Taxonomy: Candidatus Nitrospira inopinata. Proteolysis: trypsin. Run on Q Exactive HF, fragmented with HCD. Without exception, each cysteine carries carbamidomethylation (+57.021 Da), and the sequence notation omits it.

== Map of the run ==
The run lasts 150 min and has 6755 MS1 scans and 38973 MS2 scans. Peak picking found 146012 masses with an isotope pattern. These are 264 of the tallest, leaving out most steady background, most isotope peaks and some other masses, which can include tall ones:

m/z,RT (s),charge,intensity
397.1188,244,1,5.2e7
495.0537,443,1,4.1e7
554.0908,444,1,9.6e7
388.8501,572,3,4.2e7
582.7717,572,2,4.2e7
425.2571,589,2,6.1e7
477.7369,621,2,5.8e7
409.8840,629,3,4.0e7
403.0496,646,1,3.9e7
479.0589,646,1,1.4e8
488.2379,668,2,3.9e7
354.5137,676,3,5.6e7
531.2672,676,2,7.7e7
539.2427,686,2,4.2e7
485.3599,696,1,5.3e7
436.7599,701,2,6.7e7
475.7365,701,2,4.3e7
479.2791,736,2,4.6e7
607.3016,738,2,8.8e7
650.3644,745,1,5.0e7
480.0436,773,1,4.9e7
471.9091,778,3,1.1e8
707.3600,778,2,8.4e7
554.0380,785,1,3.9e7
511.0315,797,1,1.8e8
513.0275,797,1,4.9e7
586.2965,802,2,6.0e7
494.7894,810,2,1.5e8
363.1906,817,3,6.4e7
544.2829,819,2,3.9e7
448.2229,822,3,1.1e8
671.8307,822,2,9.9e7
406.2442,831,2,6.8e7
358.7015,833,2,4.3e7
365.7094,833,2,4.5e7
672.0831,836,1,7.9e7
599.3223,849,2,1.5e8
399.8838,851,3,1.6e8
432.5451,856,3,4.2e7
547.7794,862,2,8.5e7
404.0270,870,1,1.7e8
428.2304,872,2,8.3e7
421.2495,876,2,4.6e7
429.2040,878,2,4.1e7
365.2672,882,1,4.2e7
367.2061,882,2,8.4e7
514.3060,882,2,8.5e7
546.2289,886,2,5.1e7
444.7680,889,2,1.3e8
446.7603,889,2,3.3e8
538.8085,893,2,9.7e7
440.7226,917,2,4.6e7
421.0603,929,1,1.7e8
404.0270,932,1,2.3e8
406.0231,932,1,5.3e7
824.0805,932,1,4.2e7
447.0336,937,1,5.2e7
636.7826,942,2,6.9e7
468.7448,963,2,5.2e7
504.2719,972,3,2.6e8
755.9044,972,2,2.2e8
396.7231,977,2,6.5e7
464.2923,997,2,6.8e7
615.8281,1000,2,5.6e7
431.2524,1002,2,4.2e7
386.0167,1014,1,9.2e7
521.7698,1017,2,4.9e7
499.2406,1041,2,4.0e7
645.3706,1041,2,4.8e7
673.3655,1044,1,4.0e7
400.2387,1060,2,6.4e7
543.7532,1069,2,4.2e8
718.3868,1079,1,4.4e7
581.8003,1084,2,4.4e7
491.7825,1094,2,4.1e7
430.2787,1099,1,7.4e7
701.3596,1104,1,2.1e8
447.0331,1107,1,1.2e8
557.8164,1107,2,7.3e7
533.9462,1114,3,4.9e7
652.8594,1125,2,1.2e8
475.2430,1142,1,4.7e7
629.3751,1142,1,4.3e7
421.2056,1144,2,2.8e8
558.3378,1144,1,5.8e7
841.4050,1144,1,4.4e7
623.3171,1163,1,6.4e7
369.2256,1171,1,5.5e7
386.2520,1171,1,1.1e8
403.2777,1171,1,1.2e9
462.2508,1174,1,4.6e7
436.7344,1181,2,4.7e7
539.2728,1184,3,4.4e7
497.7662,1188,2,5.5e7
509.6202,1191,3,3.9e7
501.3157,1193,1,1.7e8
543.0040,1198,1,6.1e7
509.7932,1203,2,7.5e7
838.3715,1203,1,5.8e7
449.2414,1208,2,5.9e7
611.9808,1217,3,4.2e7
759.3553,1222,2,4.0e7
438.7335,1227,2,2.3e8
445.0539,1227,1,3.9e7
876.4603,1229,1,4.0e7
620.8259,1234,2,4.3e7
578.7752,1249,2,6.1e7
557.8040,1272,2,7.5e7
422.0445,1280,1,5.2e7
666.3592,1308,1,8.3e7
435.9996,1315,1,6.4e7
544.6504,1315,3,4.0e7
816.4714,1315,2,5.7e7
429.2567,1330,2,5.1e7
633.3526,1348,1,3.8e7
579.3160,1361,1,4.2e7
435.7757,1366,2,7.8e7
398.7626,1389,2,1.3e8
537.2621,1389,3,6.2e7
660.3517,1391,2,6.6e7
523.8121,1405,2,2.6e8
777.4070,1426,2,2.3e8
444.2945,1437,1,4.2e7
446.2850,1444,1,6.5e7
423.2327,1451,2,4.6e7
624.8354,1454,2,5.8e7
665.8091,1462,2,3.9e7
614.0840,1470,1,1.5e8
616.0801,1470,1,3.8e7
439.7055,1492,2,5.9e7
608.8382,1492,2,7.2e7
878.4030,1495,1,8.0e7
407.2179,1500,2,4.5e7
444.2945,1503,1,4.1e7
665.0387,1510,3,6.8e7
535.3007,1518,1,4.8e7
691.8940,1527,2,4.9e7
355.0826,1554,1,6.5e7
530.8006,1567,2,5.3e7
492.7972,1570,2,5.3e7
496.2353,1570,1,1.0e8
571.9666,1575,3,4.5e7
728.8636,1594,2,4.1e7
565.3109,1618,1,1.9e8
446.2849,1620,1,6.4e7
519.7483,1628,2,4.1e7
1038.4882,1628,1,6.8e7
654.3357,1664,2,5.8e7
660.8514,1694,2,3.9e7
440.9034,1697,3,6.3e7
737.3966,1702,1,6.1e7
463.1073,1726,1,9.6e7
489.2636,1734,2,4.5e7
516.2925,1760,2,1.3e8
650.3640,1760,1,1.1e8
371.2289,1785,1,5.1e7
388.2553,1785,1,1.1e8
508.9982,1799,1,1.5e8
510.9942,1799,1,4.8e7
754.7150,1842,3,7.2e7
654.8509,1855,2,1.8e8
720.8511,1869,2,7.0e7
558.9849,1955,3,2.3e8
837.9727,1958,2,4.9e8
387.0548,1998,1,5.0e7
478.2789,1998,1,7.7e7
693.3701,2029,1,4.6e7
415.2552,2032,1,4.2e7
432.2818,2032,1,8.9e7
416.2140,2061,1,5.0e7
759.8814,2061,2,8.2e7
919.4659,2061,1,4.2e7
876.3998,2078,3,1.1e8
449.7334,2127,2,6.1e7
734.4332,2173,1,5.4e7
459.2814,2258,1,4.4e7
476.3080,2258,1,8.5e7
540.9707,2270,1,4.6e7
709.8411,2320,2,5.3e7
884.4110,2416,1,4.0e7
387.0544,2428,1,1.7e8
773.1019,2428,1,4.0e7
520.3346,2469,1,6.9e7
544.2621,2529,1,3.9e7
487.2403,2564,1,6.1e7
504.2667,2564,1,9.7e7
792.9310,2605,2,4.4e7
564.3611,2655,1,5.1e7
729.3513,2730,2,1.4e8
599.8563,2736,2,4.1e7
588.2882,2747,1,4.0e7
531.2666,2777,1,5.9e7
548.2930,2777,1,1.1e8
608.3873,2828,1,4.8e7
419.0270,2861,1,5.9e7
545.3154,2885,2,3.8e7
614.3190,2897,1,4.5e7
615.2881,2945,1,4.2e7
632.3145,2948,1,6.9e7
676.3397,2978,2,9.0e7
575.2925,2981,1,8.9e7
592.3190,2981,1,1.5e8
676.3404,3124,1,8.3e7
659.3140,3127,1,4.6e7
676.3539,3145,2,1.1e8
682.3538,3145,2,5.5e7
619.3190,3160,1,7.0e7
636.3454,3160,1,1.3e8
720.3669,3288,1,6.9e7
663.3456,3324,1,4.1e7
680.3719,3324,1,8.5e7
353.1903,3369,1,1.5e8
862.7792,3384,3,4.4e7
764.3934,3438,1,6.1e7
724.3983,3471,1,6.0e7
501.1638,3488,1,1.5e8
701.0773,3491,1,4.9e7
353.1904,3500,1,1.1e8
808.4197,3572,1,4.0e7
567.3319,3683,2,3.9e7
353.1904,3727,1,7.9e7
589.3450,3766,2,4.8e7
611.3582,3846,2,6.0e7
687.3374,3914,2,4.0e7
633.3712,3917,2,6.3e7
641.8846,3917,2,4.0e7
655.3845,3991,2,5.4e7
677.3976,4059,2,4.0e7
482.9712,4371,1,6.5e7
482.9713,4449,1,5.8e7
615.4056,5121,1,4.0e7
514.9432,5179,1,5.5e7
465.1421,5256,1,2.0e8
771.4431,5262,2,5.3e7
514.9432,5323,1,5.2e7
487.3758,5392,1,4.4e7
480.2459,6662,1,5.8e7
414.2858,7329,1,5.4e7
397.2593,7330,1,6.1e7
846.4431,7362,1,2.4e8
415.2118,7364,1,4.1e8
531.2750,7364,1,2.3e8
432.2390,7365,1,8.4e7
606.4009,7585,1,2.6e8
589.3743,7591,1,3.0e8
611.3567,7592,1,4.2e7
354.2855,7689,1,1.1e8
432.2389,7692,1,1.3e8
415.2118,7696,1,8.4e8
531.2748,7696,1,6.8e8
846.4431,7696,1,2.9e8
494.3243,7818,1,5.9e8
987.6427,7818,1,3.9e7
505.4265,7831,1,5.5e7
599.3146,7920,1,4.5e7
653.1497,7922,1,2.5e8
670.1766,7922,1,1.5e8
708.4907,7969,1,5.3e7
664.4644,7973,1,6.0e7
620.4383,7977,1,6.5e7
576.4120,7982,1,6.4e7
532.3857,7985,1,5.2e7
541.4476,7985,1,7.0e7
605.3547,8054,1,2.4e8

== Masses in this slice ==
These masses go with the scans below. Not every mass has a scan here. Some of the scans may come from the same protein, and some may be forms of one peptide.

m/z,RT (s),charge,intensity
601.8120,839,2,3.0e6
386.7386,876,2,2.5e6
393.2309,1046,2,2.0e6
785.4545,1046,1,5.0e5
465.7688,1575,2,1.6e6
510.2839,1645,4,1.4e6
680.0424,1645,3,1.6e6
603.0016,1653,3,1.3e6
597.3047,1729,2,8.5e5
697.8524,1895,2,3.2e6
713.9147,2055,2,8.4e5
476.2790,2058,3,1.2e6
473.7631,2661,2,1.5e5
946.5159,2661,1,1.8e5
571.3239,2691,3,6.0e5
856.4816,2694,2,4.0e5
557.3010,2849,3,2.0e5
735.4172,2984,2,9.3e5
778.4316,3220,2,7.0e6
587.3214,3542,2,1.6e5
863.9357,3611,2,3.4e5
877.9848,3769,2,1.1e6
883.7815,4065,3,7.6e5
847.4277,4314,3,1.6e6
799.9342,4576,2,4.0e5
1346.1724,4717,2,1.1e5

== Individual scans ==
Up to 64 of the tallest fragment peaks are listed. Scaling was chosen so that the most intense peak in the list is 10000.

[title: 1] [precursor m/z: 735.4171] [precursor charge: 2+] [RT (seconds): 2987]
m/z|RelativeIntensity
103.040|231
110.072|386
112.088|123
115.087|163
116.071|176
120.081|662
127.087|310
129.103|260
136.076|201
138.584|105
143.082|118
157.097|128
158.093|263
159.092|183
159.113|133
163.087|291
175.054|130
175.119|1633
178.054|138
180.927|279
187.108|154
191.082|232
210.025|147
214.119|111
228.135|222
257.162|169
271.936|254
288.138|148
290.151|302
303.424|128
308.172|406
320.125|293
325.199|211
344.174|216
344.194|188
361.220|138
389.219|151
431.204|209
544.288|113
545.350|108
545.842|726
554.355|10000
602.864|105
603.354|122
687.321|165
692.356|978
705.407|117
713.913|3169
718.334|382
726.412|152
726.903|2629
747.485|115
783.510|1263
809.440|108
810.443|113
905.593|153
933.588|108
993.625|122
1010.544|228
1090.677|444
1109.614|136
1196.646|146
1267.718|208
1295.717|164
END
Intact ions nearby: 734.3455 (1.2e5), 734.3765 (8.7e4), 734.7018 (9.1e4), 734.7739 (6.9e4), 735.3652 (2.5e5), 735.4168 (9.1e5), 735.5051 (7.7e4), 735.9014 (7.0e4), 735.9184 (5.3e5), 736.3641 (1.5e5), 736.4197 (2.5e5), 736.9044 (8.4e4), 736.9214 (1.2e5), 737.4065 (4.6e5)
Matched peaks: 175.12 = y1, 361.22 = y3, 783.51 = y7, 554.36 = y10 2+, 191.08 = b1, 687.32 = b6, 1010.54 = b9, 1109.61 = b10, 1196.65 = b11, 1295.72 = b12, 158.09 = y1-NH3, 257.16 = y2-NH3, 344.19 = y3-NH3, 993.63 = y9-NH3, 1090.68 = y10-NH3, 545.35 = y10-H2O 2+, 545.84 = y10-NH3 2+, 602.86 = y11-H2O 2+, 603.35 = y11-NH3 2+, 163.09 = a1, 1267.72 = a12, 726.41 = parent-H2O 2+, 726.90 = parent-NH3 2+, 159.11 = internal VS-CO, 187.11 = internal VS, 325.20 = internal PAR, 112.09 = immonium R-NH3, 120.08 = immonium F
Matches:
#1 (carb)-FGDPARPLLVSVR 0.85
Protein: Pyruvate, phosphate dikinase (ppdK, A0A0S4KV12, Candidatus Nitrospira)

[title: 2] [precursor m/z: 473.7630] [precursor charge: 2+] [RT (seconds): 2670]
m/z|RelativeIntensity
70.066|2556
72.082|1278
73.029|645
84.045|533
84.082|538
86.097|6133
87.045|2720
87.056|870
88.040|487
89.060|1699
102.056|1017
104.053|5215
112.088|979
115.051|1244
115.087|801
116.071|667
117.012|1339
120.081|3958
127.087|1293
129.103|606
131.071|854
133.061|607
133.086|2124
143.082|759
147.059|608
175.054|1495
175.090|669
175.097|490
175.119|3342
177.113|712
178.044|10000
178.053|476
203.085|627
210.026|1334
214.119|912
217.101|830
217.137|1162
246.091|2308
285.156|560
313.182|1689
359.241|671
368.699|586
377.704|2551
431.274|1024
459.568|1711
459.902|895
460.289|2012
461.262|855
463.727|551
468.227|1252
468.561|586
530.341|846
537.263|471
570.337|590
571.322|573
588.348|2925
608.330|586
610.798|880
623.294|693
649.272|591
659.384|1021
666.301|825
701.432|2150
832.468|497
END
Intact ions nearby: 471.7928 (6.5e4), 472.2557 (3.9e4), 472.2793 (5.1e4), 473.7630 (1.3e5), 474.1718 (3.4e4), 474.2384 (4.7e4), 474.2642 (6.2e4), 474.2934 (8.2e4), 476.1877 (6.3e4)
Matched peaks: 175.12 = y1, 359.24 = y3, 460.29 = y4, 588.35 = y5, 701.43 = y6, 832.47 = y7, 115.05 = b1, 246.09 = b2, 570.34 = y5-H2O, 571.32 = y5-NH3, 87.06 = a1, 84.05 = immonium Q-NH3, 86.10 = immonium L/I, 104.05 = immonium M, 112.09 = immonium R-NH3
Matches:
#1 (carb)-AMLQTALR 0.85
Protein: L-threonylcarbamoyladenylate synthase (NITINOP_2671, A0A0S4KYX2, Candidatus Nitrospira)

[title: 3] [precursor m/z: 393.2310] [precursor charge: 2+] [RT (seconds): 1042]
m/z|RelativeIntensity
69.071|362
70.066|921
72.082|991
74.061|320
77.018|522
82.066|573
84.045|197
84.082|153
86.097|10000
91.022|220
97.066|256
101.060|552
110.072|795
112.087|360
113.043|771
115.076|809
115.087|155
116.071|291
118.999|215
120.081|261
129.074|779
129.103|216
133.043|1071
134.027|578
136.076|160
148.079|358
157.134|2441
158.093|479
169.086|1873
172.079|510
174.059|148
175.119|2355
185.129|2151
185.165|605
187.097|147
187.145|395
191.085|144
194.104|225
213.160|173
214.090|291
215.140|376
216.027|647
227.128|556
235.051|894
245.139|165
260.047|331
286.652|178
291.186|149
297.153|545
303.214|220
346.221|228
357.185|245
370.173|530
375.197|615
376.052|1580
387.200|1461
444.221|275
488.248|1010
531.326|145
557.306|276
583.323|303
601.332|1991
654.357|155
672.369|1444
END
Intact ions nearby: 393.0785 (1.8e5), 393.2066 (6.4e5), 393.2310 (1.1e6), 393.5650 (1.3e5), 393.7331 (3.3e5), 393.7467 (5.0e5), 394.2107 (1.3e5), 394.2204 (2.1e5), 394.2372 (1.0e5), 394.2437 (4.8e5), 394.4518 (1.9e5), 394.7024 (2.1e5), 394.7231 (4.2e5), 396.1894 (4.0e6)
Matched peaks: 175.12 = y1, 387.20 = y3, 488.25 = y4, 601.33 = y5, 672.37 = y6, 185.13 = b2, 158.09 = y1-NH3, 370.17 = y3-NH3, 583.32 = y5-H2O, 654.36 = y6-H2O, 157.13 = a2, 187.15 = internal LT-CO, 215.14 = internal LT, 70.07 = immonium P, 74.06 = immonium T, 86.10 = immonium L/I, 112.09 = immonium R-NH3
Matches:
#1 IALTPDR 0.98
Protein: Pyruvate, phosphate dikinase (ppdK, A0A0S4KV12, Candidatus Nitrospira)

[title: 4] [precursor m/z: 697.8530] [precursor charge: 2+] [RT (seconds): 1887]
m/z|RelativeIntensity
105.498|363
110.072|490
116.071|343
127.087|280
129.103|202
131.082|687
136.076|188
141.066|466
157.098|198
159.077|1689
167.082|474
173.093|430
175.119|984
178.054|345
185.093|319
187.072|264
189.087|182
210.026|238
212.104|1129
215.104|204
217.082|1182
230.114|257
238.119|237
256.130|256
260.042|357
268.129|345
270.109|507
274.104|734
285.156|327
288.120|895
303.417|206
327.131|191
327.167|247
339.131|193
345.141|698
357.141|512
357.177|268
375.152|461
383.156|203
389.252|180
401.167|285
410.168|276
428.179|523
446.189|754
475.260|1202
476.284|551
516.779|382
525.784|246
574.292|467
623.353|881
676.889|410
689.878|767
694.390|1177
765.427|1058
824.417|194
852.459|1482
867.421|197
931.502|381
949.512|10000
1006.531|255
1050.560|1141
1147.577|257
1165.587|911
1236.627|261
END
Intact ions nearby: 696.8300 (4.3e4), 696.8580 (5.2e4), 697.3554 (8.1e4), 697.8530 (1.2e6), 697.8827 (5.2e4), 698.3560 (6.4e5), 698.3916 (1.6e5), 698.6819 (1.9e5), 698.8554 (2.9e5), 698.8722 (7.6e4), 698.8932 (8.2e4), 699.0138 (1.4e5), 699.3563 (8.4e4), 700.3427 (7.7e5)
Matched peaks: 175.12 = y1, 389.25 = y3, 476.28 = y4, 623.35 = y5, 694.39 = y6, 765.43 = y7, 852.46 = y8, 949.51 = y9, 475.26 = y9 2+, 1050.56 = y10, 525.78 = y10 2+, 1165.59 = y11, 1236.63 = y12, 159.08 = b2, 230.11 = b3, 345.14 = b4, 446.19 = b5, 931.50 = y9-H2O, 516.78 = y10-H2O 2+, 1147.58 = y11-H2O, 574.29 = y11-H2O 2+, 141.07 = b2-H2O, 212.10 = b3-H2O, 327.13 = b4-H2O, 428.18 = b5-H2O, 131.08 = a2, 157.10 = internal PS-CO, 167.08 = internal PS-H2O, 185.09 = internal PS, 187.07 = internal AD, 189.09 = internal ST, 217.08 = internal DT, 238.12 = internal PSA-H2O, 256.13 = internal PSA, 270.11 = internal ADT-H2O, 274.10 = internal SAD, 288.12 = internal ADT, 327.17 = internal PSAA, 357.18 = internal TPSA, 375.15 = internal SADT, 401.17 = internal DTPS
Matches:
#1 ASADTPSAAFSTLR 0.99
Protein: Uncharacterized protein (NITINOP_2019, A0A0S4KT89, Candidatus Nitrospira)

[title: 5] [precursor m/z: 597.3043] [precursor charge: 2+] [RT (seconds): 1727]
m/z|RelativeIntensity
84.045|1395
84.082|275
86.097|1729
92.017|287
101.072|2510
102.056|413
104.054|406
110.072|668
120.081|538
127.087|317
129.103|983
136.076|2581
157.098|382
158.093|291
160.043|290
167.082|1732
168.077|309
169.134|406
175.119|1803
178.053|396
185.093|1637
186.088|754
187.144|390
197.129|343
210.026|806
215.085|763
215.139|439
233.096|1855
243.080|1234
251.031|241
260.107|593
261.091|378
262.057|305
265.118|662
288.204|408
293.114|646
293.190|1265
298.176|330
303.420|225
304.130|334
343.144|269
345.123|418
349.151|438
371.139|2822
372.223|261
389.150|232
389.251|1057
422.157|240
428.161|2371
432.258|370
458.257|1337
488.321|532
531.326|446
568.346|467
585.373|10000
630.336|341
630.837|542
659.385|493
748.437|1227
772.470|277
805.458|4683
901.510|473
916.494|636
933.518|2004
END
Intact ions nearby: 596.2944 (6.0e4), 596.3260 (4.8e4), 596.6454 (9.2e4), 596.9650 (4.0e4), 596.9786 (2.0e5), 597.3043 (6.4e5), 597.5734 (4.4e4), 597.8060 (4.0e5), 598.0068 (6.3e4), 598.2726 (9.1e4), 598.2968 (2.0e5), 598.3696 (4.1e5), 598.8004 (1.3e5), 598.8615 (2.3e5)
Matched peaks: 175.12 = y1, 288.20 = y2, 389.25 = y3, 488.32 = y4, 585.37 = y5, 293.19 = y5 2+, 748.44 = y6, 805.46 = y7, 933.52 = y8, 261.09 = b2, 389.15 = b3, 158.09 = y1-NH3, 372.22 = y3-NH3, 568.35 = y5-NH3, 916.49 = y8-NH3, 458.26 = y8-H2O 2+, 243.08 = b2-H2O, 371.14 = b3-H2O, 428.16 = b4-H2O, 102.06 = a1, 233.10 = a2, 169.13 = internal PV-CO, 186.09 = internal QG, 187.14 = internal TI-CO, 197.13 = internal PV, 215.14 = internal TI, 260.11 = internal MQ, 298.18 = internal PVT, 349.15 = internal QGY, 84.05 = immonium E-H2O, 86.10 = immonium L/I, 101.07 = immonium Q, 104.05 = immonium M, 136.08 = immonium Y
Matches:
#1 EMQGYPVTIR 0.99
Protein: Pyruvate, phosphate dikinase (ppdK, A0A0S4KV12, Candidatus Nitrospira)

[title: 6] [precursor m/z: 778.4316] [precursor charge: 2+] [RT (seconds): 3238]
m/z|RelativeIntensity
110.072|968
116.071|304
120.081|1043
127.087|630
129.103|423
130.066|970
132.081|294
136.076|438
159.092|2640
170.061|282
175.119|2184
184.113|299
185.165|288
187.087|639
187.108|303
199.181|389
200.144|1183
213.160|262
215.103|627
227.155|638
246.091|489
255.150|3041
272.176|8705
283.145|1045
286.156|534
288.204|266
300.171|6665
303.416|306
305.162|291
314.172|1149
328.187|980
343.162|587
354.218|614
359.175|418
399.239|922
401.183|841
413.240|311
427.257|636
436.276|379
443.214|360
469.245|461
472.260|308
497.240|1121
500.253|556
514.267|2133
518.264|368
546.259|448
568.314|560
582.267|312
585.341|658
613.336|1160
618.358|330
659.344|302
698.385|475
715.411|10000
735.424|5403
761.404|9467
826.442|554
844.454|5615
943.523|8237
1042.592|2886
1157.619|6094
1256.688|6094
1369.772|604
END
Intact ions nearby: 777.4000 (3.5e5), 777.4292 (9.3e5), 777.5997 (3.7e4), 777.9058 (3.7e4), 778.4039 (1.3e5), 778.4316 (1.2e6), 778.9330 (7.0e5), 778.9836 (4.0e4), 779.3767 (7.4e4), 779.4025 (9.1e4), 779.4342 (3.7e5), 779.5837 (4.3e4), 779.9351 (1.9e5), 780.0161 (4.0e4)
Matched peaks: 175.12 = y1, 288.20 = y2, 618.36 = y6, 715.41 = y7, 844.45 = y8, 943.52 = y9, 1042.59 = y10, 1157.62 = y11, 1256.69 = y12, 1369.77 = y13, 300.17 = b2, 399.24 = b3, 514.27 = b4, 613.34 = b5, 698.39 = y7-NH3, 826.44 = y8-H2O, 272.18 = a2, 585.34 = a5, 185.17 = internal LV-CO, 187.11 = internal SV, 213.16 = internal LV, 215.10 = internal VD, 314.17 = internal VDV, 328.19 = internal LVD, 413.24 = internal VDVV, 427.26 = internal LVDV, 443.21 = internal DVVE, 159.09 = immonium W
Matches:
#1 WLVDVVEPSGSVLR 0.99
Protein: Uncharacterized protein (NITINOP_2019, A0A0S4KT89, Candidatus Nitrospira)

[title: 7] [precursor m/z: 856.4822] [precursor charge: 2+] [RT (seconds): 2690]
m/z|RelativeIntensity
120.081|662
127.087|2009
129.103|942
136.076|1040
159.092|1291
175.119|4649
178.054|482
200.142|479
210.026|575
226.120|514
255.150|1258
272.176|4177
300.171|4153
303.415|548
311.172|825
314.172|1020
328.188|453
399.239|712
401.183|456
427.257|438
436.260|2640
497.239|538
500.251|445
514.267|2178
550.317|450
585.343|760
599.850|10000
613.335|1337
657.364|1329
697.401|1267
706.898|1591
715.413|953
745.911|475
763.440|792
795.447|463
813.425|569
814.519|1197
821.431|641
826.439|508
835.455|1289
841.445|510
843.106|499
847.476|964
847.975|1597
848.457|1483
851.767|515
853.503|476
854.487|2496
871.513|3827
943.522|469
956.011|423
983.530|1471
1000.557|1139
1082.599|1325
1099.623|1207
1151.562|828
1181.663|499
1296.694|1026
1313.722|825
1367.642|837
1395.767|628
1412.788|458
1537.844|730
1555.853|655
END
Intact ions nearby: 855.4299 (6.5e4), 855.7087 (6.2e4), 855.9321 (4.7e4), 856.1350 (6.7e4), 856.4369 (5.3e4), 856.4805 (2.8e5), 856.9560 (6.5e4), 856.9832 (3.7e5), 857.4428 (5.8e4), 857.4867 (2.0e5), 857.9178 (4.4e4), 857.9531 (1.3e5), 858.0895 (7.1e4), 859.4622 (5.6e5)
Relative to scan 6, the neutral mass is about 156.10 Da heavier. Shared peaks include scan 6's b2, b3, b4, b5 and y1. Moved by the same mass: scan 6's y7 to 871.51 (y8 here), y8 to 1000.56 (y9 here), y9 to 1099.62 (y10 here), y11 to 1313.72 (y12 here), y12 to 1412.79 (y13 here).
Matched peaks: 175.12 = y1, 871.51 = y8, 436.26 = y8 2+, 1000.56 = y9, 1099.62 = y10, 550.32 = y10 2+, 599.85 = y11 2+, 1313.72 = y12, 657.36 = y12 2+, 1412.79 = y13, 706.90 = y13 2+, 763.44 = y14 2+, 300.17 = b2, 399.24 = b3, 514.27 = b4, 613.34 = b5, 841.45 = b7, 1537.84 = b14, 853.50 = y8-H2O, 854.49 = y8-NH3, 427.26 = y8-H2O 2+, 983.53 = y9-NH3, 1082.60 = y10-NH3, 1181.66 = y11-NH3, 1296.69 = y12-NH3, 1395.77 = y13-NH3, 272.18 = a2, 585.34 = a5, 847.48 = parent-H2O 2+, 847.98 = parent-NH3 2+, 314.17 = internal VDV, 328.19 = internal LVD, 159.09 = immonium W
Matches:
#1 WLVDVVEPSGSVLRR 0.99
Protein: Uncharacterized protein (NITINOP_2019, A0A0S4KT89, Candidatus Nitrospira)

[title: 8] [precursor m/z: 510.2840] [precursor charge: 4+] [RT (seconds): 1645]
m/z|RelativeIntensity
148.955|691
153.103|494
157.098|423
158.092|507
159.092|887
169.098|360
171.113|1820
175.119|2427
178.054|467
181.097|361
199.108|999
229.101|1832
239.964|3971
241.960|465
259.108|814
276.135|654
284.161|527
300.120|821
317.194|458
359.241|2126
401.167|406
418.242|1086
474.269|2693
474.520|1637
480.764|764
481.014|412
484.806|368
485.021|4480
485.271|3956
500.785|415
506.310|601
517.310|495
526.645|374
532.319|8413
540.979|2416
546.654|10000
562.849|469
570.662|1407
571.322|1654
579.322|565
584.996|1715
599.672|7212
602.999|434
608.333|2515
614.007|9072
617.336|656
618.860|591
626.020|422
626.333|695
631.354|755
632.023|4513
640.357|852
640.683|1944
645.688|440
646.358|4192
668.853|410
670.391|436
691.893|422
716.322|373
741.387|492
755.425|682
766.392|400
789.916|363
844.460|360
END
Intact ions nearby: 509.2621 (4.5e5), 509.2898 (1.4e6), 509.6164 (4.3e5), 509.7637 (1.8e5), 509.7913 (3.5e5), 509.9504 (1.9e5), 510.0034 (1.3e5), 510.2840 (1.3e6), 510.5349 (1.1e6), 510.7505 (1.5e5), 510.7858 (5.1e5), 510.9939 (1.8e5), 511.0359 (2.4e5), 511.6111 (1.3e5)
Matched peaks: 175.12 = y1, 359.24 = y3, 474.27 = y4, 571.32 = y5, 506.31 = y8 2+, 562.85 = y9 2+, 691.89 = y11 2+, 546.65 = y13 3+, 585.00 = y14 3+, 614.01 = y15 3+, 646.36 = y16 3+, 485.02 = y16 4+, 199.11 = b2, 401.17 = b4, 158.09 = y1-NH3, 618.86 = y10-NH3 2+, 181.10 = b2-H2O, 171.11 = a2, 300.12 = internal PSD, 485.27 = y16 4+ M+1
Matches:
#1 TPSDVREEIIK(carb)RPDIAR 0.75
Protein: Uncharacterized protein (NITINOP_2019, A0A0S4KT89, Candidatus Nitrospira), if the peptide is right

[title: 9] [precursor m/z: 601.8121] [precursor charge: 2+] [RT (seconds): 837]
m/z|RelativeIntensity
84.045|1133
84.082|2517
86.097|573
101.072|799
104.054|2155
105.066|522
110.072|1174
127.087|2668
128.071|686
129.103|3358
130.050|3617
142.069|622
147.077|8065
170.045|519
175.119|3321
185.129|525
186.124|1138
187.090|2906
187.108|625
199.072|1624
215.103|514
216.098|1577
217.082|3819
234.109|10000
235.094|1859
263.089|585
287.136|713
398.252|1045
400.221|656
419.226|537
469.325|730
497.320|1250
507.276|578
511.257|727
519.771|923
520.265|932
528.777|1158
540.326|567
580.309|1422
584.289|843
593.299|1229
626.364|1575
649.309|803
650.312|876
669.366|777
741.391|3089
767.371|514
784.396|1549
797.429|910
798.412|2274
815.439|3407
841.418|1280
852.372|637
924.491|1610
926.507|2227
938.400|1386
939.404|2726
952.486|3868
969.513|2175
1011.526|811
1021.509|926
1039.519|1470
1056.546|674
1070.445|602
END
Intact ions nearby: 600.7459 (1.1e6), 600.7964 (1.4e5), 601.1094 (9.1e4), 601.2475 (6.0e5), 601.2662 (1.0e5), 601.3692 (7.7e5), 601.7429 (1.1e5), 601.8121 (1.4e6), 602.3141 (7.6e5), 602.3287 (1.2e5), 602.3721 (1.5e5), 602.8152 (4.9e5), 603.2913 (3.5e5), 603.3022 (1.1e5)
Matched peaks: 147.08 = y1, 234.11 = y2, 398.25 = b3, 497.32 = b4, 626.36 = b5, 741.39 = b6, 798.41 = b7, 969.51 = b8, 1056.55 = b9, 528.78 = b9 2+, 130.05 = y1-NH3, 216.10 = y2-H2O, 217.08 = y2-NH3, 952.49 = b8-NH3, 1039.52 = b9-NH3, 519.77 = b9-H2O 2+, 520.27 = b9-NH3 2+, 469.33 = a4, 593.30 = parent-NH3 2+, 84.05 = immonium E-H2O, 86.10 = immonium L/I, 101.07 = immonium Q
Matches:
#1 RIQVEDGK(carb)SQ 0.35
#2 (carb)-RIQVEDGKSQ 0.10
Too few site-determining ions to place the modification firmly.
Protein: Uncharacterized protein (NITINOP_2019, A0A0S4KT89, Candidatus Nitrospira), if the peptide is right

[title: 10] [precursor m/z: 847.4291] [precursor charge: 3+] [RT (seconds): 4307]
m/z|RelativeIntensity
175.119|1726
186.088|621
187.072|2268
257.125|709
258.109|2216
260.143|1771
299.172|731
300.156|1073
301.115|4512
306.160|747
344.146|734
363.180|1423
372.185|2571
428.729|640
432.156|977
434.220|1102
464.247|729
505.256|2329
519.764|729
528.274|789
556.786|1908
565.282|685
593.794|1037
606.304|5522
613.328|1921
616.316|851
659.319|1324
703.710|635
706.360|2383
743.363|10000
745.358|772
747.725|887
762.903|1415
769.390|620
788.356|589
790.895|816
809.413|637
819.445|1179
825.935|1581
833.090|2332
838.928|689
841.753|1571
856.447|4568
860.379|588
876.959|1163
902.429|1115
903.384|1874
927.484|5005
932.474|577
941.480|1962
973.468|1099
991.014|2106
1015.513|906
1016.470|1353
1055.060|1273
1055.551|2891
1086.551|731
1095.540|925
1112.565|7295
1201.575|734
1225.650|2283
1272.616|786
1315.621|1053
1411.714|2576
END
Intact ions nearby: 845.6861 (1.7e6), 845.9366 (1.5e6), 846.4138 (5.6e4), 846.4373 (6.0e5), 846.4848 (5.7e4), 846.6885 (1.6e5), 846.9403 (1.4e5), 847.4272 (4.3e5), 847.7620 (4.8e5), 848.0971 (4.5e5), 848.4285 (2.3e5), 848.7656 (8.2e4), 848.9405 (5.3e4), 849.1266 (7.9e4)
Matched peaks: 175.12 = y1, 306.16 = y2, 434.22 = y3, 505.26 = y4, 606.30 = y5, 743.36 = y6, 372.19 = y6 2+, 856.45 = y7, 428.73 = y7 2+, 927.48 = y8, 464.25 = y8 2+, 1055.55 = y9, 528.27 = y9 2+, 1112.57 = y10, 556.79 = y10 2+, 1225.65 = y11, 613.33 = y11 2+, 1411.71 = y13, 706.36 = y13 2+, 762.90 = y14 2+, 819.45 = y15 2+, 876.96 = y16 2+, 941.48 = y17 2+, 991.01 = y18 2+, 1055.06 = y19 2+, 809.41 = y22 3+, 301.12 = b3, 432.16 = b4, 659.32 = b6, 788.36 = b7, 903.38 = b8, 1016.47 = b9, 565.28 = b10 2+, 593.79 = b11 2+, 1315.62 = b12, 363.18 = y6-H2O 2+, 519.76 = y9-NH3 2+, 1095.54 = y10-NH3, 932.47 = y17-H2O 2+, 841.75 = parent-NH3 3+, 186.09 = internal GQ, 187.07 = internal GE, 257.13 = internal GQA, 260.14 = internal MK, 299.17 = internal LGQ, 300.16 = internal LGE, 344.15 = internal VED
Matches:
#1 (carb)-AGEMKVEDLLGELGQAIHTAQMR 0.90
Protein: Uncharacterized protein (NITINOP_2019, A0A0S4KT89, Candidatus Nitrospira)

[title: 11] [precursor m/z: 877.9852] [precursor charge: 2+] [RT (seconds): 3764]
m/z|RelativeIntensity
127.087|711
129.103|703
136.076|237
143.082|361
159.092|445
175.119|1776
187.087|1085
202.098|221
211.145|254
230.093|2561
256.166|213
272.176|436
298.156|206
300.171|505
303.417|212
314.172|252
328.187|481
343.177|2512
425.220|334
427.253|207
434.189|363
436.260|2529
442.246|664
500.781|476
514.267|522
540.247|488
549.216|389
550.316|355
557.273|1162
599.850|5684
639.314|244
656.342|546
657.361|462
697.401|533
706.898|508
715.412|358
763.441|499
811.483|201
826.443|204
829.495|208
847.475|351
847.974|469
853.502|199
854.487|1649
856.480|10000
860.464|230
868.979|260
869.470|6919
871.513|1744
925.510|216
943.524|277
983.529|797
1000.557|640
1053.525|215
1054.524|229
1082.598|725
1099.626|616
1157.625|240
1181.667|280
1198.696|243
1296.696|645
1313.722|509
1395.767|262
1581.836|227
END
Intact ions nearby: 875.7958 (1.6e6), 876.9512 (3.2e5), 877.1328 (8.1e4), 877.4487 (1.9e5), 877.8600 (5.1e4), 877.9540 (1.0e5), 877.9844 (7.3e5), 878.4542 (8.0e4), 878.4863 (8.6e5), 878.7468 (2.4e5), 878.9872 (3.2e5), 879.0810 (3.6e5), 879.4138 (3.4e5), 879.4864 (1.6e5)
Relative to scan 7, the neutral mass is about 43.01 Da heavier. Shared peaks include that scan's y9, y10, y10 2+, y11 2+, y12, y12 2+, y13 2+ and y14 2+. Moved by the same mass: scan 7's b2 to 343.18, b3 to 442.25, b4 to 557.27, b5 to 656.34.
Matched peaks: 175.12 = y1, 871.51 = y8, 436.26 = y8 2+, 1000.56 = y9, 500.78 = y9 2+, 1099.63 = y10, 550.32 = y10 2+, 1198.70 = y11, 599.85 = y11 2+, 1313.72 = y12, 657.36 = y12 2+, 706.90 = y13 2+, 763.44 = y14 2+, 230.09 = b1, 343.18 = b2, 442.25 = b3, 557.27 = b4, 656.34 = b5, 853.50 = y8-H2O, 854.49 = y8-NH3, 427.25 = y8-H2O 2+, 983.53 = y9-NH3, 1082.60 = y10-NH3, 1181.67 = y11-NH3, 1296.70 = y12-NH3, 1395.77 = y13-NH3, 202.10 = a1, 868.98 = parent-H2O 2+, 869.47 = parent-NH3 2+, 314.17 = internal VDV, 328.19 = internal LVD, 159.09 = immonium W
Matches:
#1 (carb)-WLVDVVEPSGSVLRR 0.80
Protein: Uncharacterized protein (NITINOP_2019, A0A0S4KT89, Candidatus Nitrospira), if the peptide is right

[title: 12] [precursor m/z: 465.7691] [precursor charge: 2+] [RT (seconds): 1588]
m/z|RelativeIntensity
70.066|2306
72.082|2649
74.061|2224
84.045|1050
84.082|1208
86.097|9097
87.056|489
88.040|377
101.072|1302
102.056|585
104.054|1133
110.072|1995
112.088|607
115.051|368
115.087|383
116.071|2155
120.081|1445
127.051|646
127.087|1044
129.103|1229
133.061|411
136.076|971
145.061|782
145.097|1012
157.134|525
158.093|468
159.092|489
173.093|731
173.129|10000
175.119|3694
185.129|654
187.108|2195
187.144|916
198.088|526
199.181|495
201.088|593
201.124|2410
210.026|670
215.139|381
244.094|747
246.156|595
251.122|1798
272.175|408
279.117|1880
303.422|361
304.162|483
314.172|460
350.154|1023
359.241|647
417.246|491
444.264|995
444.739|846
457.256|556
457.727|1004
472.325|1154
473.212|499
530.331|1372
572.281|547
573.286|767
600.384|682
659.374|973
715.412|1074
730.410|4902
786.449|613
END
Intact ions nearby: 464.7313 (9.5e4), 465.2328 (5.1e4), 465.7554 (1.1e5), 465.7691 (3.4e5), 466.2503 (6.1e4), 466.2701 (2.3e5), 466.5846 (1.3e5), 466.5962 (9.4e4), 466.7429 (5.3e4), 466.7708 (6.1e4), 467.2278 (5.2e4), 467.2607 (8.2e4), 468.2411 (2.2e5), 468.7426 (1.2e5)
Matched peaks: 175.12 = y1, 304.16 = y2, 417.25 = y3, 530.33 = y4, 659.37 = y5, 730.41 = y6, 201.12 = b2, 158.09 = y1-NH3, 74.06 = a1, 173.13 = a2, 457.26 = parent-NH3 2+, 173.09 = internal AE-CO, 201.09 = internal AE, 314.17 = internal AEL, 72.08 = immonium V, 84.05 = immonium E-H2O, 86.10 = immonium L/I, 102.06 = immonium E, 112.09 = immonium R-NH3
Matches:
#1 TVAELIER 0.95
Protein: L-threonylcarbamoyladenylate synthase (NITINOP_2671, A0A0S4KYX2, Candidatus Nitrospira)

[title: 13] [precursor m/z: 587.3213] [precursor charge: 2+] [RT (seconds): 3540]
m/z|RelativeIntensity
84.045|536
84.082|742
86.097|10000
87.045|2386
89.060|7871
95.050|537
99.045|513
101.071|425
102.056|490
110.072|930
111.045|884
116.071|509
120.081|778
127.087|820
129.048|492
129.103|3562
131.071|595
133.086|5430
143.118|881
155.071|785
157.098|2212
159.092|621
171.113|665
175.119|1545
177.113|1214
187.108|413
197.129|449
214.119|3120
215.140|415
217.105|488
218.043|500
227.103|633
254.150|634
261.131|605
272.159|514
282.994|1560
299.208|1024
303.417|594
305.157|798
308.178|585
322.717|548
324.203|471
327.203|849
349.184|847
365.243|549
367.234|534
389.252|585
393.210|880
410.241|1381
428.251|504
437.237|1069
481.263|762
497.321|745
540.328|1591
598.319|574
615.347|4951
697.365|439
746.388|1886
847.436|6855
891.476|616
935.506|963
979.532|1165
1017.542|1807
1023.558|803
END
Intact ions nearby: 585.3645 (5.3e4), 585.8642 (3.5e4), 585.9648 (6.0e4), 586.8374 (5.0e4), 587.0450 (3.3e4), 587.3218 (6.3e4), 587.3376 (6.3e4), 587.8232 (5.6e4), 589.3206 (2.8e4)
Matched peaks: 175.12 = y1, 389.25 = y3, 615.35 = y5, 308.18 = y5 2+, 746.39 = y6, 847.44 = y7, 1017.54 = y9, 157.10 = b1, 214.12 = b2, 327.20 = b3, 428.25 = b4, 598.32 = y5-NH3, 410.24 = b4-H2O, 129.10 = a1, 299.21 = a3, 143.12 = internal GI-CO, 171.11 = internal GI, 197.13 = internal IT-H2O, 215.14 = internal IT, 227.10 = internal PE, 254.15 = internal GIT-H2O, 272.16 = internal GIT, 84.05 = immonium E-H2O, 86.10 = immonium L/I, 102.06 = immonium E
Matches:
#1 (carb)-LGITMPEITR 0.90
Protein: Pyruvate, phosphate dikinase (ppdK, A0A0S4KV12, Candidatus Nitrospira)

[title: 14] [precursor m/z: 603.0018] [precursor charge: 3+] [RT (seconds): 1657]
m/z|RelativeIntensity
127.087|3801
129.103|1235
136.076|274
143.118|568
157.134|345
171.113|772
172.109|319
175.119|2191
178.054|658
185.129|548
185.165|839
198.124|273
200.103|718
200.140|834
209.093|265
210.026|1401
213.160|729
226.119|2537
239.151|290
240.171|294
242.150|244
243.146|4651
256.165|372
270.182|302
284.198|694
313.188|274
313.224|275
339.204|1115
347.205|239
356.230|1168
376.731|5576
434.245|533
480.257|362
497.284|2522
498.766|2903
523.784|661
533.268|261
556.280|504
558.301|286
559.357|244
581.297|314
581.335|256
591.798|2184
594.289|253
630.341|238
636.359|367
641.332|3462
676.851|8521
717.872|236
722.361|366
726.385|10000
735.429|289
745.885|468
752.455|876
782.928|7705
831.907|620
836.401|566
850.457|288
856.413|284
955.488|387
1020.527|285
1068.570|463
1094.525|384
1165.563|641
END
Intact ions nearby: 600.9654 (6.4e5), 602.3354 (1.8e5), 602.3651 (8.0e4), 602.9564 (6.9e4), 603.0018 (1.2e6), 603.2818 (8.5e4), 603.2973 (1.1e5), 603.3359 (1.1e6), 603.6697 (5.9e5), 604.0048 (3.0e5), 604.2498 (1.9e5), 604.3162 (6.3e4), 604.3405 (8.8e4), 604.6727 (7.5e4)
Matched peaks: 175.12 = y1, 497.28 = y4, 752.46 = y6, 376.73 = y6 2+, 434.25 = y7 2+, 498.77 = y8 2+, 556.28 = y9 2+, 591.80 = y10 2+, 641.33 = y11 2+, 676.85 = y12 2+, 726.39 = y13 2+, 782.93 = y14 2+, 243.15 = b2, 356.23 = b3, 480.26 = y4-NH3, 636.36 = y5-NH3, 735.43 = y6-NH3, 850.46 = y7-NH3, 1094.53 = y9-NH3, 1165.56 = y10-NH3, 717.87 = y13-NH3 2+, 226.12 = b2-NH3, 339.20 = b3-NH3, 143.12 = internal VA-CO, 171.11 = internal VA, 185.17 = internal IV-CO, 213.16 = internal IV, 242.15 = internal AVA, 270.18 = internal VAV, 284.20 = internal IVA
Matches:
#1 AK(carb)IVAVADEDVRPPQR 0.85
Protein: Uncharacterized protein (NITINOP_2019, A0A0S4KT89, Candidatus Nitrospira)

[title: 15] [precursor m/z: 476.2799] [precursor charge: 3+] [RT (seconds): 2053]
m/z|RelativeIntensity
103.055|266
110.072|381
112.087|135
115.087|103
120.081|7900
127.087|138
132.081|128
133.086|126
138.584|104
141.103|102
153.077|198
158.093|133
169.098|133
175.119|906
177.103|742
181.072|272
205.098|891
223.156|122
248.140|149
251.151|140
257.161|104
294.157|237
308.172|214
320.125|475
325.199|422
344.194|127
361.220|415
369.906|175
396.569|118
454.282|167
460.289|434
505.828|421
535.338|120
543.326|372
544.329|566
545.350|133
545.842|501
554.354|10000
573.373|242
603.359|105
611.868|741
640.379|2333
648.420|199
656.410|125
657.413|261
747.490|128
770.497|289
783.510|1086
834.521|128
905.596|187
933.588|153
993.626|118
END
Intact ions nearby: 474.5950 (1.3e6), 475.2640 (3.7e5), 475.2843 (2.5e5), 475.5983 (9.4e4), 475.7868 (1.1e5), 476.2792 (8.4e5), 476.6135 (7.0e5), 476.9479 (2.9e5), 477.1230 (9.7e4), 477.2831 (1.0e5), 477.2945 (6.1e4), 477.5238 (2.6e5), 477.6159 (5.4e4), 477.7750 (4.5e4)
Relative to scan 1, the neutral mass is about 43.00 Da lighter. Recurring here: that scan's y1, y3, y7 and y10 2+.
Matched peaks: 175.12 = y1, 361.22 = y3, 460.29 = y4, 573.37 = y5, 783.51 = y7, 505.83 = y9 2+, 554.35 = y10 2+, 369.91 = y10 3+, 611.87 = y11 2+, 640.38 = y12 2+, 205.10 = b2, 320.13 = b3, 158.09 = y1-NH3, 257.16 = y2-NH3, 344.19 = y3-NH3, 993.63 = y9-NH3, 545.35 = y10-H2O 2+, 545.84 = y10-NH3 2+, 603.36 = y11-NH3 2+, 177.10 = a2, 141.10 = internal PA-CO, 169.10 = internal PA, 325.20 = internal PAR, 535.34 = internal PARPL, 648.42 = internal PARPLL, 112.09 = immonium R-NH3, 120.08 = immonium F
Matches:
#1 FGDPARPLLVSVR 0.99
Protein: Pyruvate, phosphate dikinase (ppdK, A0A0S4KV12, Candidatus Nitrospira)

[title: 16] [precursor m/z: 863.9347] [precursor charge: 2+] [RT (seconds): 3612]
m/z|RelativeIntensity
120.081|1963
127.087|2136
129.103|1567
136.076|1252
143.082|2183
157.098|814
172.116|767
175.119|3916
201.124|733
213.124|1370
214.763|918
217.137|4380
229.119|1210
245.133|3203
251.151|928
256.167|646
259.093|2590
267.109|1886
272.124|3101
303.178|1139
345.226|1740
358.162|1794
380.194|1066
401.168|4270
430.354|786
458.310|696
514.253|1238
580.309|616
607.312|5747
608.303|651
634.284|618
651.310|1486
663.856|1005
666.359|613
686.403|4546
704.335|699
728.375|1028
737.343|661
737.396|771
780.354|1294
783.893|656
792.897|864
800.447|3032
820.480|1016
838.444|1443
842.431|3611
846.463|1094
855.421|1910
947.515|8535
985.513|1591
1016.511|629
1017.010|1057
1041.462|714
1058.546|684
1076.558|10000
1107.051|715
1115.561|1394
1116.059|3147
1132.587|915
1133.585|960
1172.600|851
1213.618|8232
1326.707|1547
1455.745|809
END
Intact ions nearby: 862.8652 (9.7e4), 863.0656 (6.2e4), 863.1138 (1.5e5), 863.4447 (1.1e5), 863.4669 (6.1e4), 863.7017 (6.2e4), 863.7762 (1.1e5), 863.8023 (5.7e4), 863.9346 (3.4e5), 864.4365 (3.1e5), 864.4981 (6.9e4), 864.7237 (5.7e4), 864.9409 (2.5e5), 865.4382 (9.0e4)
Matched peaks: 175.12 = y1, 345.23 = y3, 458.31 = y4, 686.40 = y6, 800.45 = y7, 947.52 = y8, 1076.56 = y9, 1213.62 = y10, 607.31 = y10 2+, 1326.71 = y11, 663.86 = y11 2+, 1455.75 = y12, 728.38 = y12 2+, 792.90 = y13 2+, 143.08 = b1, 272.12 = b2, 401.17 = b3, 514.25 = b4, 651.31 = b5, 780.35 = b6, 1041.46 = b8, 1058.55 = y9-H2O, 783.89 = y13-H2O 2+, 855.42 = parent-NH3 2+, 217.14 = internal ML-CO, 245.13 = internal ML, 251.15 = internal LH, 259.09 = internal EE, 267.11 = internal HE, 380.19 = internal ELH, 120.08 = immonium F
Matches:
#1 (carb)-VEELHEFNPMLGLR 0.90
Protein: Pyruvate, phosphate dikinase (ppdK, A0A0S4KV12, Candidatus Nitrospira)

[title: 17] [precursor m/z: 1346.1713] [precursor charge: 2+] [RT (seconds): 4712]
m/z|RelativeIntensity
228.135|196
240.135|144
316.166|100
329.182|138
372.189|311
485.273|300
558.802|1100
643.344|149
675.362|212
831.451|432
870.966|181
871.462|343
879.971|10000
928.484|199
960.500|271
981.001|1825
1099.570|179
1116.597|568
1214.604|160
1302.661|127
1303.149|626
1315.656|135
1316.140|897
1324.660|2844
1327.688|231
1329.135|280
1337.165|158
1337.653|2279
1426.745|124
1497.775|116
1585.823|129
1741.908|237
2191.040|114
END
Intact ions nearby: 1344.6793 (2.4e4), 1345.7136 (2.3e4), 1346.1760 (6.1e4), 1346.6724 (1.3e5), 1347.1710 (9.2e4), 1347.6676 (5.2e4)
Matched peaks: 675.36 = y6, 831.45 = y8, 960.50 = y9, 1116.60 = y10, 879.97 = y16 2+, 981.00 = y18 2+, 372.19 = b3, 485.27 = b4, 1099.57 = y10-NH3, 1214.60 = y11-NH3, 1327.69 = y12-NH3, 1426.75 = y13-NH3, 1497.78 = y14-NH3, 1741.91 = y16-NH3, 870.97 = y16-H2O 2+, 871.46 = y16-NH3 2+, 928.48 = y17-H2O 2+, 240.14 = b2-H2O, 1337.17 = parent-H2O 2+, 1337.65 = parent-NH3 2+, 228.14 = internal IN, 316.17 = internal PFA, 643.34 = internal PFAVLD
Matches:
#1 (carb)-TINIMDSDPFAVLDREGVGALMQR 0.40
Protein: Pyruvate, phosphate dikinase (ppdK, A0A0S4KV12, Candidatus Nitrospira), if the peptide is right

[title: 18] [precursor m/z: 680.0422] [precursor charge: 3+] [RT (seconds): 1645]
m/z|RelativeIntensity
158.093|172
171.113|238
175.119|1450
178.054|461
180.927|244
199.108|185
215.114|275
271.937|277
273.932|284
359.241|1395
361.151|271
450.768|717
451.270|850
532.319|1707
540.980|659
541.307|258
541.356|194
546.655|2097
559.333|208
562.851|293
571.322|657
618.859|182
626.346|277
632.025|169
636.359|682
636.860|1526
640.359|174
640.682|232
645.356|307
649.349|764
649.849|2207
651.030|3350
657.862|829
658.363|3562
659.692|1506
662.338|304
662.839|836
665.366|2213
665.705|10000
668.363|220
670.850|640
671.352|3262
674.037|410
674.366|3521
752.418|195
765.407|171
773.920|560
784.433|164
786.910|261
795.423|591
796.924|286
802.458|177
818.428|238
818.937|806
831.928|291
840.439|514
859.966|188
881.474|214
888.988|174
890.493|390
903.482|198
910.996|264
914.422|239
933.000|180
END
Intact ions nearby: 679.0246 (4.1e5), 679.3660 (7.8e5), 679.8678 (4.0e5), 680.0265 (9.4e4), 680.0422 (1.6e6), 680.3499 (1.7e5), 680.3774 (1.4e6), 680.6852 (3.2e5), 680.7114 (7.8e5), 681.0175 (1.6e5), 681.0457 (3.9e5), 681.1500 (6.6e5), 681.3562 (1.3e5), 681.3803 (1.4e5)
Matched peaks: 175.12 = y1, 359.24 = y3, 571.32 = y5, 562.85 = y9 2+, 199.11 = b2, 914.42 = b8, 840.44 = b14 2+, 158.09 = y1-NH3, 618.86 = y10-NH3 2+, 773.92 = b13-H2O 2+, 831.93 = b14-NH3 2+, 171.11 = a2, 674.04 = parent-H2O 3+, 674.37 = parent-NH3 3+
Matches:
#1 TPSDVREEIIK(carb)RPDIAR 0.30
Protein: Uncharacterized protein (NITINOP_2019, A0A0S4KT89, Candidatus Nitrospira), if the peptide is right

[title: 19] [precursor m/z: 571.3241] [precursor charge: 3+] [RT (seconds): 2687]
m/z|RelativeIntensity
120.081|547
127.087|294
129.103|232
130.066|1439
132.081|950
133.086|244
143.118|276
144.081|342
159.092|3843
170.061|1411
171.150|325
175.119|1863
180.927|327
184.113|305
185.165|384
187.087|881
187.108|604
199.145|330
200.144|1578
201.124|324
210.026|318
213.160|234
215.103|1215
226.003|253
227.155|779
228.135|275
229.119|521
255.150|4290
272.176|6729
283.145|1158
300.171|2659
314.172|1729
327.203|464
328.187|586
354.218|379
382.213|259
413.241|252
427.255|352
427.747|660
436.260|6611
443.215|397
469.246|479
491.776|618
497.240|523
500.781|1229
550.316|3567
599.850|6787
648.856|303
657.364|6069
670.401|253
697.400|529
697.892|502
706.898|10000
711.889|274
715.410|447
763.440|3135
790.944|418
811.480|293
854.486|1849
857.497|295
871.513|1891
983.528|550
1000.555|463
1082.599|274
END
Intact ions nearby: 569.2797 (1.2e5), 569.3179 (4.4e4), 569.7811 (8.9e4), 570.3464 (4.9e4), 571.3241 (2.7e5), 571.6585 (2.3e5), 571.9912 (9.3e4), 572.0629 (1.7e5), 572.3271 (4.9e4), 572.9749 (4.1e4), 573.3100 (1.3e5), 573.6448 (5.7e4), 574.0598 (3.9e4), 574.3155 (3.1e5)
The same neutral mass as scan 7, at another charge and at about the same time. The peaks in common include that scan's y8, y8 2+, y9, y10 2+, y11 2+, y12 2+, y13 2+ and y14 2+.
Matched peaks: 175.12 = y1, 871.51 = y8, 436.26 = y8 2+, 1000.56 = y9, 500.78 = y9 2+, 550.32 = y10 2+, 599.85 = y11 2+, 657.36 = y12 2+, 706.90 = y13 2+, 763.44 = y14 2+, 300.17 = b2, 670.40 = y6-NH3, 854.49 = y8-NH3, 427.26 = y8-H2O 2+, 427.75 = y8-NH3 2+, 983.53 = y9-NH3, 491.78 = y9-H2O 2+, 1082.60 = y10-NH3, 648.86 = y12-NH3 2+, 697.89 = y13-H2O 2+, 272.18 = a2, 171.15 = internal VV-CO, 185.17 = internal LV-CO, 187.11 = internal SV, 199.15 = internal VV, 201.12 = internal VE-CO, 213.16 = internal LV, 215.10 = internal VD, 229.12 = internal VE, 314.17 = internal VDV, 328.19 = internal LVD, 413.24 = internal VDVV, 443.22 = internal DVVE, 159.09 = immonium W
Matches:
#1 WLVDVVEPSGSVLRR 0.99
Protein: Uncharacterized protein (NITINOP_2019, A0A0S4KT89, Candidatus Nitrospira)

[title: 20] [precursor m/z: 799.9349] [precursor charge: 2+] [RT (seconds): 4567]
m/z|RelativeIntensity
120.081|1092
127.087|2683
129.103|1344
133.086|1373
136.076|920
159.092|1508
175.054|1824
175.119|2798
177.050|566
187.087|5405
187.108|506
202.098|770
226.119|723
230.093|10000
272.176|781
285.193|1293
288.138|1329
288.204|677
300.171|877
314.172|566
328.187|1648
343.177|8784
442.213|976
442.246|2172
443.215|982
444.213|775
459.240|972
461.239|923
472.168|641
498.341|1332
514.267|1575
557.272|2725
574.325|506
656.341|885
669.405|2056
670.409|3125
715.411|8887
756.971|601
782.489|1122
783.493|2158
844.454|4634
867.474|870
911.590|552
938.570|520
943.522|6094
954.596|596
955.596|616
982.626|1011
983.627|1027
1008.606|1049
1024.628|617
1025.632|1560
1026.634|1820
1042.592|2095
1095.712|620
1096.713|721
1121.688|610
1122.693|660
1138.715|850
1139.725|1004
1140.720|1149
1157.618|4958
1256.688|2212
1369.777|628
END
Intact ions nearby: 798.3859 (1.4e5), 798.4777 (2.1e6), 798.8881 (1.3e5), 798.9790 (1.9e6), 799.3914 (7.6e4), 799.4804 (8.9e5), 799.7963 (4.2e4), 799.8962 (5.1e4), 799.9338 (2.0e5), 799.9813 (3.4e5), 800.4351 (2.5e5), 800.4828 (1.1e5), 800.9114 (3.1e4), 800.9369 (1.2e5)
Compared with scan 6, the neutral mass is about 43.01 Da heavier. The peaks in common include scan 6's y2, y7, y8, y9, y10, y11, y12 and y13. Shifted by that mass: scan 6's b2 to 343.18, b3 to 442.25, b4 to 557.27, b5 to 656.34.
Matched peaks: 175.12 = y1, 288.20 = y2, 715.41 = y7, 844.45 = y8, 943.52 = y9, 1042.59 = y10, 1157.62 = y11, 1256.69 = y12, 1369.78 = y13, 230.09 = b1, 343.18 = b2, 442.25 = b3, 557.27 = b4, 656.34 = b5, 202.10 = a1, 187.11 = internal SV, 314.17 = internal VDV, 328.19 = internal LVD, 443.22 = internal DVVE, 159.09 = immonium W
Matches:
#1 (carb)-WLVDVVEPSGSVLR 0.90
Protein: Uncharacterized protein (NITINOP_2019, A0A0S4KT89, Candidatus Nitrospira)

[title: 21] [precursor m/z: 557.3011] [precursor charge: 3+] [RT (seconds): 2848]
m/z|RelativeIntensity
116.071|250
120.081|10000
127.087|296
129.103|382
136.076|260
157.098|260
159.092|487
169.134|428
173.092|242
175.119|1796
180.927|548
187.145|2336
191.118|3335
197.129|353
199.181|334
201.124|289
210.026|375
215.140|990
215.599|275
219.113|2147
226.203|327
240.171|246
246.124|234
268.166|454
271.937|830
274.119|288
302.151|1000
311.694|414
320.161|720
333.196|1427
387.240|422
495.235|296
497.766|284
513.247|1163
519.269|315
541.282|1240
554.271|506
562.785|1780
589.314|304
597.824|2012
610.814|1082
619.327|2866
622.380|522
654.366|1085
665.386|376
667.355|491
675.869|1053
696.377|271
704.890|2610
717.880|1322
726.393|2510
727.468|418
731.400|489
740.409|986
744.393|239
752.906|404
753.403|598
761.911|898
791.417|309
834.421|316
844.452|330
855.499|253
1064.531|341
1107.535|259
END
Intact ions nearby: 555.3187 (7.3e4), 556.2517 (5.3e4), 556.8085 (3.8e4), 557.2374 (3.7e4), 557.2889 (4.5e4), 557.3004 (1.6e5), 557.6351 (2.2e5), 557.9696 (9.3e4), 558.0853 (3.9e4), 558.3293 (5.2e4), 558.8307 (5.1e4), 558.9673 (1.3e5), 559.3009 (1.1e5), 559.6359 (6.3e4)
Matched peaks: 175.12 = y1, 665.39 = y4, 333.20 = y4 2+, 519.27 = y7 2+, 562.79 = y8 2+, 619.33 = y9 2+, 675.87 = y10 2+, 726.39 = y11 2+, 761.91 = y12 2+, 219.11 = b2, 320.16 = b3, 834.42 = y6-NH3, 1107.54 = y8-NH3, 554.27 = y8-NH3 2+, 610.81 = y9-NH3 2+, 667.36 = y10-NH3 2+, 717.88 = y11-NH3 2+, 752.91 = y12-H2O 2+, 753.40 = y12-NH3 2+, 302.15 = b3-H2O, 191.12 = a2, 173.09 = internal AT, 187.15 = internal TI-CO, 197.13 = internal TI-H2O, 201.12 = internal LS, 215.14 = internal TI, 246.12 = internal SW-CO, 274.12 = internal SW, 120.08 = immonium F, 136.08 = immonium Y, 159.09 = immonium W
Matches:
#1 FATILSWADK(carb)YRR 0.60
Protein: Pyruvate, phosphate dikinase (ppdK, A0A0S4KV12, Candidatus Nitrospira), if the peptide is right

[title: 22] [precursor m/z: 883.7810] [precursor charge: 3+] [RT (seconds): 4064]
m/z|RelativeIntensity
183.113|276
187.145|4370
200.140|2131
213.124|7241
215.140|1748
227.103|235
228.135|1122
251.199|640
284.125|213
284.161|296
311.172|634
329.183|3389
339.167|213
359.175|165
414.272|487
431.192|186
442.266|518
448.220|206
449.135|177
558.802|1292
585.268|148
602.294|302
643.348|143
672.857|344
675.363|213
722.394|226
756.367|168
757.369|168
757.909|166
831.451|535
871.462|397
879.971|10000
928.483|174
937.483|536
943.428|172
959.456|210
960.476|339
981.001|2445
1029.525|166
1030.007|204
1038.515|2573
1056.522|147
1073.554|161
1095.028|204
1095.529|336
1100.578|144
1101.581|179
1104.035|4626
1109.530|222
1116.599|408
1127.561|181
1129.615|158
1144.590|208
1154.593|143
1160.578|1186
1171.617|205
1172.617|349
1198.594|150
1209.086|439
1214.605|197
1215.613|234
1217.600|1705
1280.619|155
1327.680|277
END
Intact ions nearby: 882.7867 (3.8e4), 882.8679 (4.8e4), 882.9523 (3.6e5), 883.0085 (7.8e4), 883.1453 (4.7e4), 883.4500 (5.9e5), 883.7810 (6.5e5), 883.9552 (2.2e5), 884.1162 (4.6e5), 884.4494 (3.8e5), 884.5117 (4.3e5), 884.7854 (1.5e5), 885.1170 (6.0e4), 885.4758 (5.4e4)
Matched peaks: 675.36 = y6, 831.45 = y8, 1116.60 = y10, 558.80 = y10 2+, 672.86 = y12 2+, 722.39 = y13 2+, 757.91 = y14 2+, 879.97 = y16 2+, 937.48 = y17 2+, 981.00 = y18 2+, 1038.52 = y19 2+, 1104.04 = y20 2+, 1160.58 = y21 2+, 1217.60 = y22 2+, 215.14 = b2, 329.18 = b3, 442.27 = b4, 1214.61 = y11-NH3, 1327.68 = y12-NH3, 871.46 = y16-NH3 2+, 928.48 = y17-H2O 2+, 1030.01 = y19-NH3 2+, 1095.03 = y20-H2O 2+, 1095.53 = y20-NH3 2+, 1209.09 = y22-NH3 2+, 311.17 = b3-H2O, 187.15 = a2, 414.27 = a4, 200.14 = internal IN-CO, 228.14 = internal IN, 359.18 = internal NIM, 431.19 = internal DPFA, 449.14 = internal MDSD, 643.35 = internal PFAVLD, 1215.61 = y11-NH3 M+1
Matches:
#1 TINIMDSDPFAVLDREGVGALMQR picked at isotope +1 0.99
Protein: Pyruvate, phosphate dikinase (ppdK, A0A0S4KV12, Candidatus Nitrospira)

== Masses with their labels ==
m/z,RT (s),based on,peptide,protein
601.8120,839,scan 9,RIQVEDGK(carb)SQ (only a guess),"Uncharacterized protein (A0A0S4KT89), if the peptide is right"
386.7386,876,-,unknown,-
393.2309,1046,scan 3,IALTPDR,ppdK
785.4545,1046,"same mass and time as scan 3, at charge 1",IALTPDR,ppdK
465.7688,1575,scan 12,TVAELIER,L-threonylcarbamoyladenylate synthase (A0A0S4KYX2)
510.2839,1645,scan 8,TPSDVREEIIK(carb)RPDIAR (uncertain),"Uncharacterized protein (A0A0S4KT89), if the peptide is right"
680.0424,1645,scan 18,TPSDVREEIIK(carb)RPDIAR (only a guess),"Uncharacterized protein (A0A0S4KT89), if the peptide is right"
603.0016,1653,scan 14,AK(carb)IVAVADEDVRPPQR,Uncharacterized protein (A0A0S4KT89)
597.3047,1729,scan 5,EMQGYPVTIR,ppdK
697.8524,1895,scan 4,ASADTPSAAFSTLR,Uncharacterized protein (A0A0S4KT89)
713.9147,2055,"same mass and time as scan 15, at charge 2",FGDPARPLLVSVR,ppdK
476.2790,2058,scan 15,FGDPARPLLVSVR,ppdK
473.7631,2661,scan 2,(carb)-AMLQTALR,L-threonylcarbamoyladenylate synthase (A0A0S4KYX2)
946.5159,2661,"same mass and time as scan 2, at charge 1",(carb)-AMLQTALR,L-threonylcarbamoyladenylate synthase (A0A0S4KYX2)
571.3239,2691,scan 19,WLVDVVEPSGSVLRR,Uncharacterized protein (A0A0S4KT89)
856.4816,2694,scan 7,WLVDVVEPSGSVLRR,Uncharacterized protein (A0A0S4KT89)
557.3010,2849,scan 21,FATILSWADK(carb)YRR (uncertain),"ppdK, if the peptide is right"
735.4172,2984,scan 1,(carb)-FGDPARPLLVSVR,ppdK
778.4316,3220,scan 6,WLVDVVEPSGSVLR,Uncharacterized protein (A0A0S4KT89)
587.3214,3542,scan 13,(carb)-LGITMPEITR,ppdK
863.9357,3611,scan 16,(carb)-VEELHEFNPMLGLR,ppdK
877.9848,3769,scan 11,(carb)-WLVDVVEPSGSVLRR (uncertain),"Uncharacterized protein (A0A0S4KT89), if the peptide is right"
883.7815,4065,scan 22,TINIMDSDPFAVLDREGVGALMQR picked at isotope +1,ppdK
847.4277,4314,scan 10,(carb)-AGEMKVEDLLGELGQAIHTAQMR,Uncharacterized protein (A0A0S4KT89)
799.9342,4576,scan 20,(carb)-WLVDVVEPSGSVLR,Uncharacterized protein (A0A0S4KT89)
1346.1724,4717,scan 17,(carb)-TINIMDSDPFAVLDREGVGALMQR (only a guess),"ppdK, if the peptide is right"

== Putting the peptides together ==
- Scans 1, 3, 5, 13, 15, 16 and 22: 6 peptides of Pyruvate, phosphate dikinase (ppdK, A0A0S4KV12, Candidatus Nitrospira). These scans cover residues 85-97, 411-417, 625-634, 677-690, 694-703 and 815-838 of its 922 residues. Scans 17 and 21 may belong here too.
- Scans 2 and 12: 2 peptides of L-threonylcarbamoyladenylate synthase (NITINOP_2671, A0A0S4KYX2, Candidatus Nitrospira). These scans cover residues 18-25 and 200-207 of its 232 residues.
- Scans 4, 6, 7, 10, 14, 19 and 20: 5 peptides of Uncharacterized protein (NITINOP_2019, A0A0S4KT89, Candidatus Nitrospira). These scans cover residues 2-24, 71-100 and 138-152 of its 161 residues. Scans 8, 9, 11 and 18 may belong here too.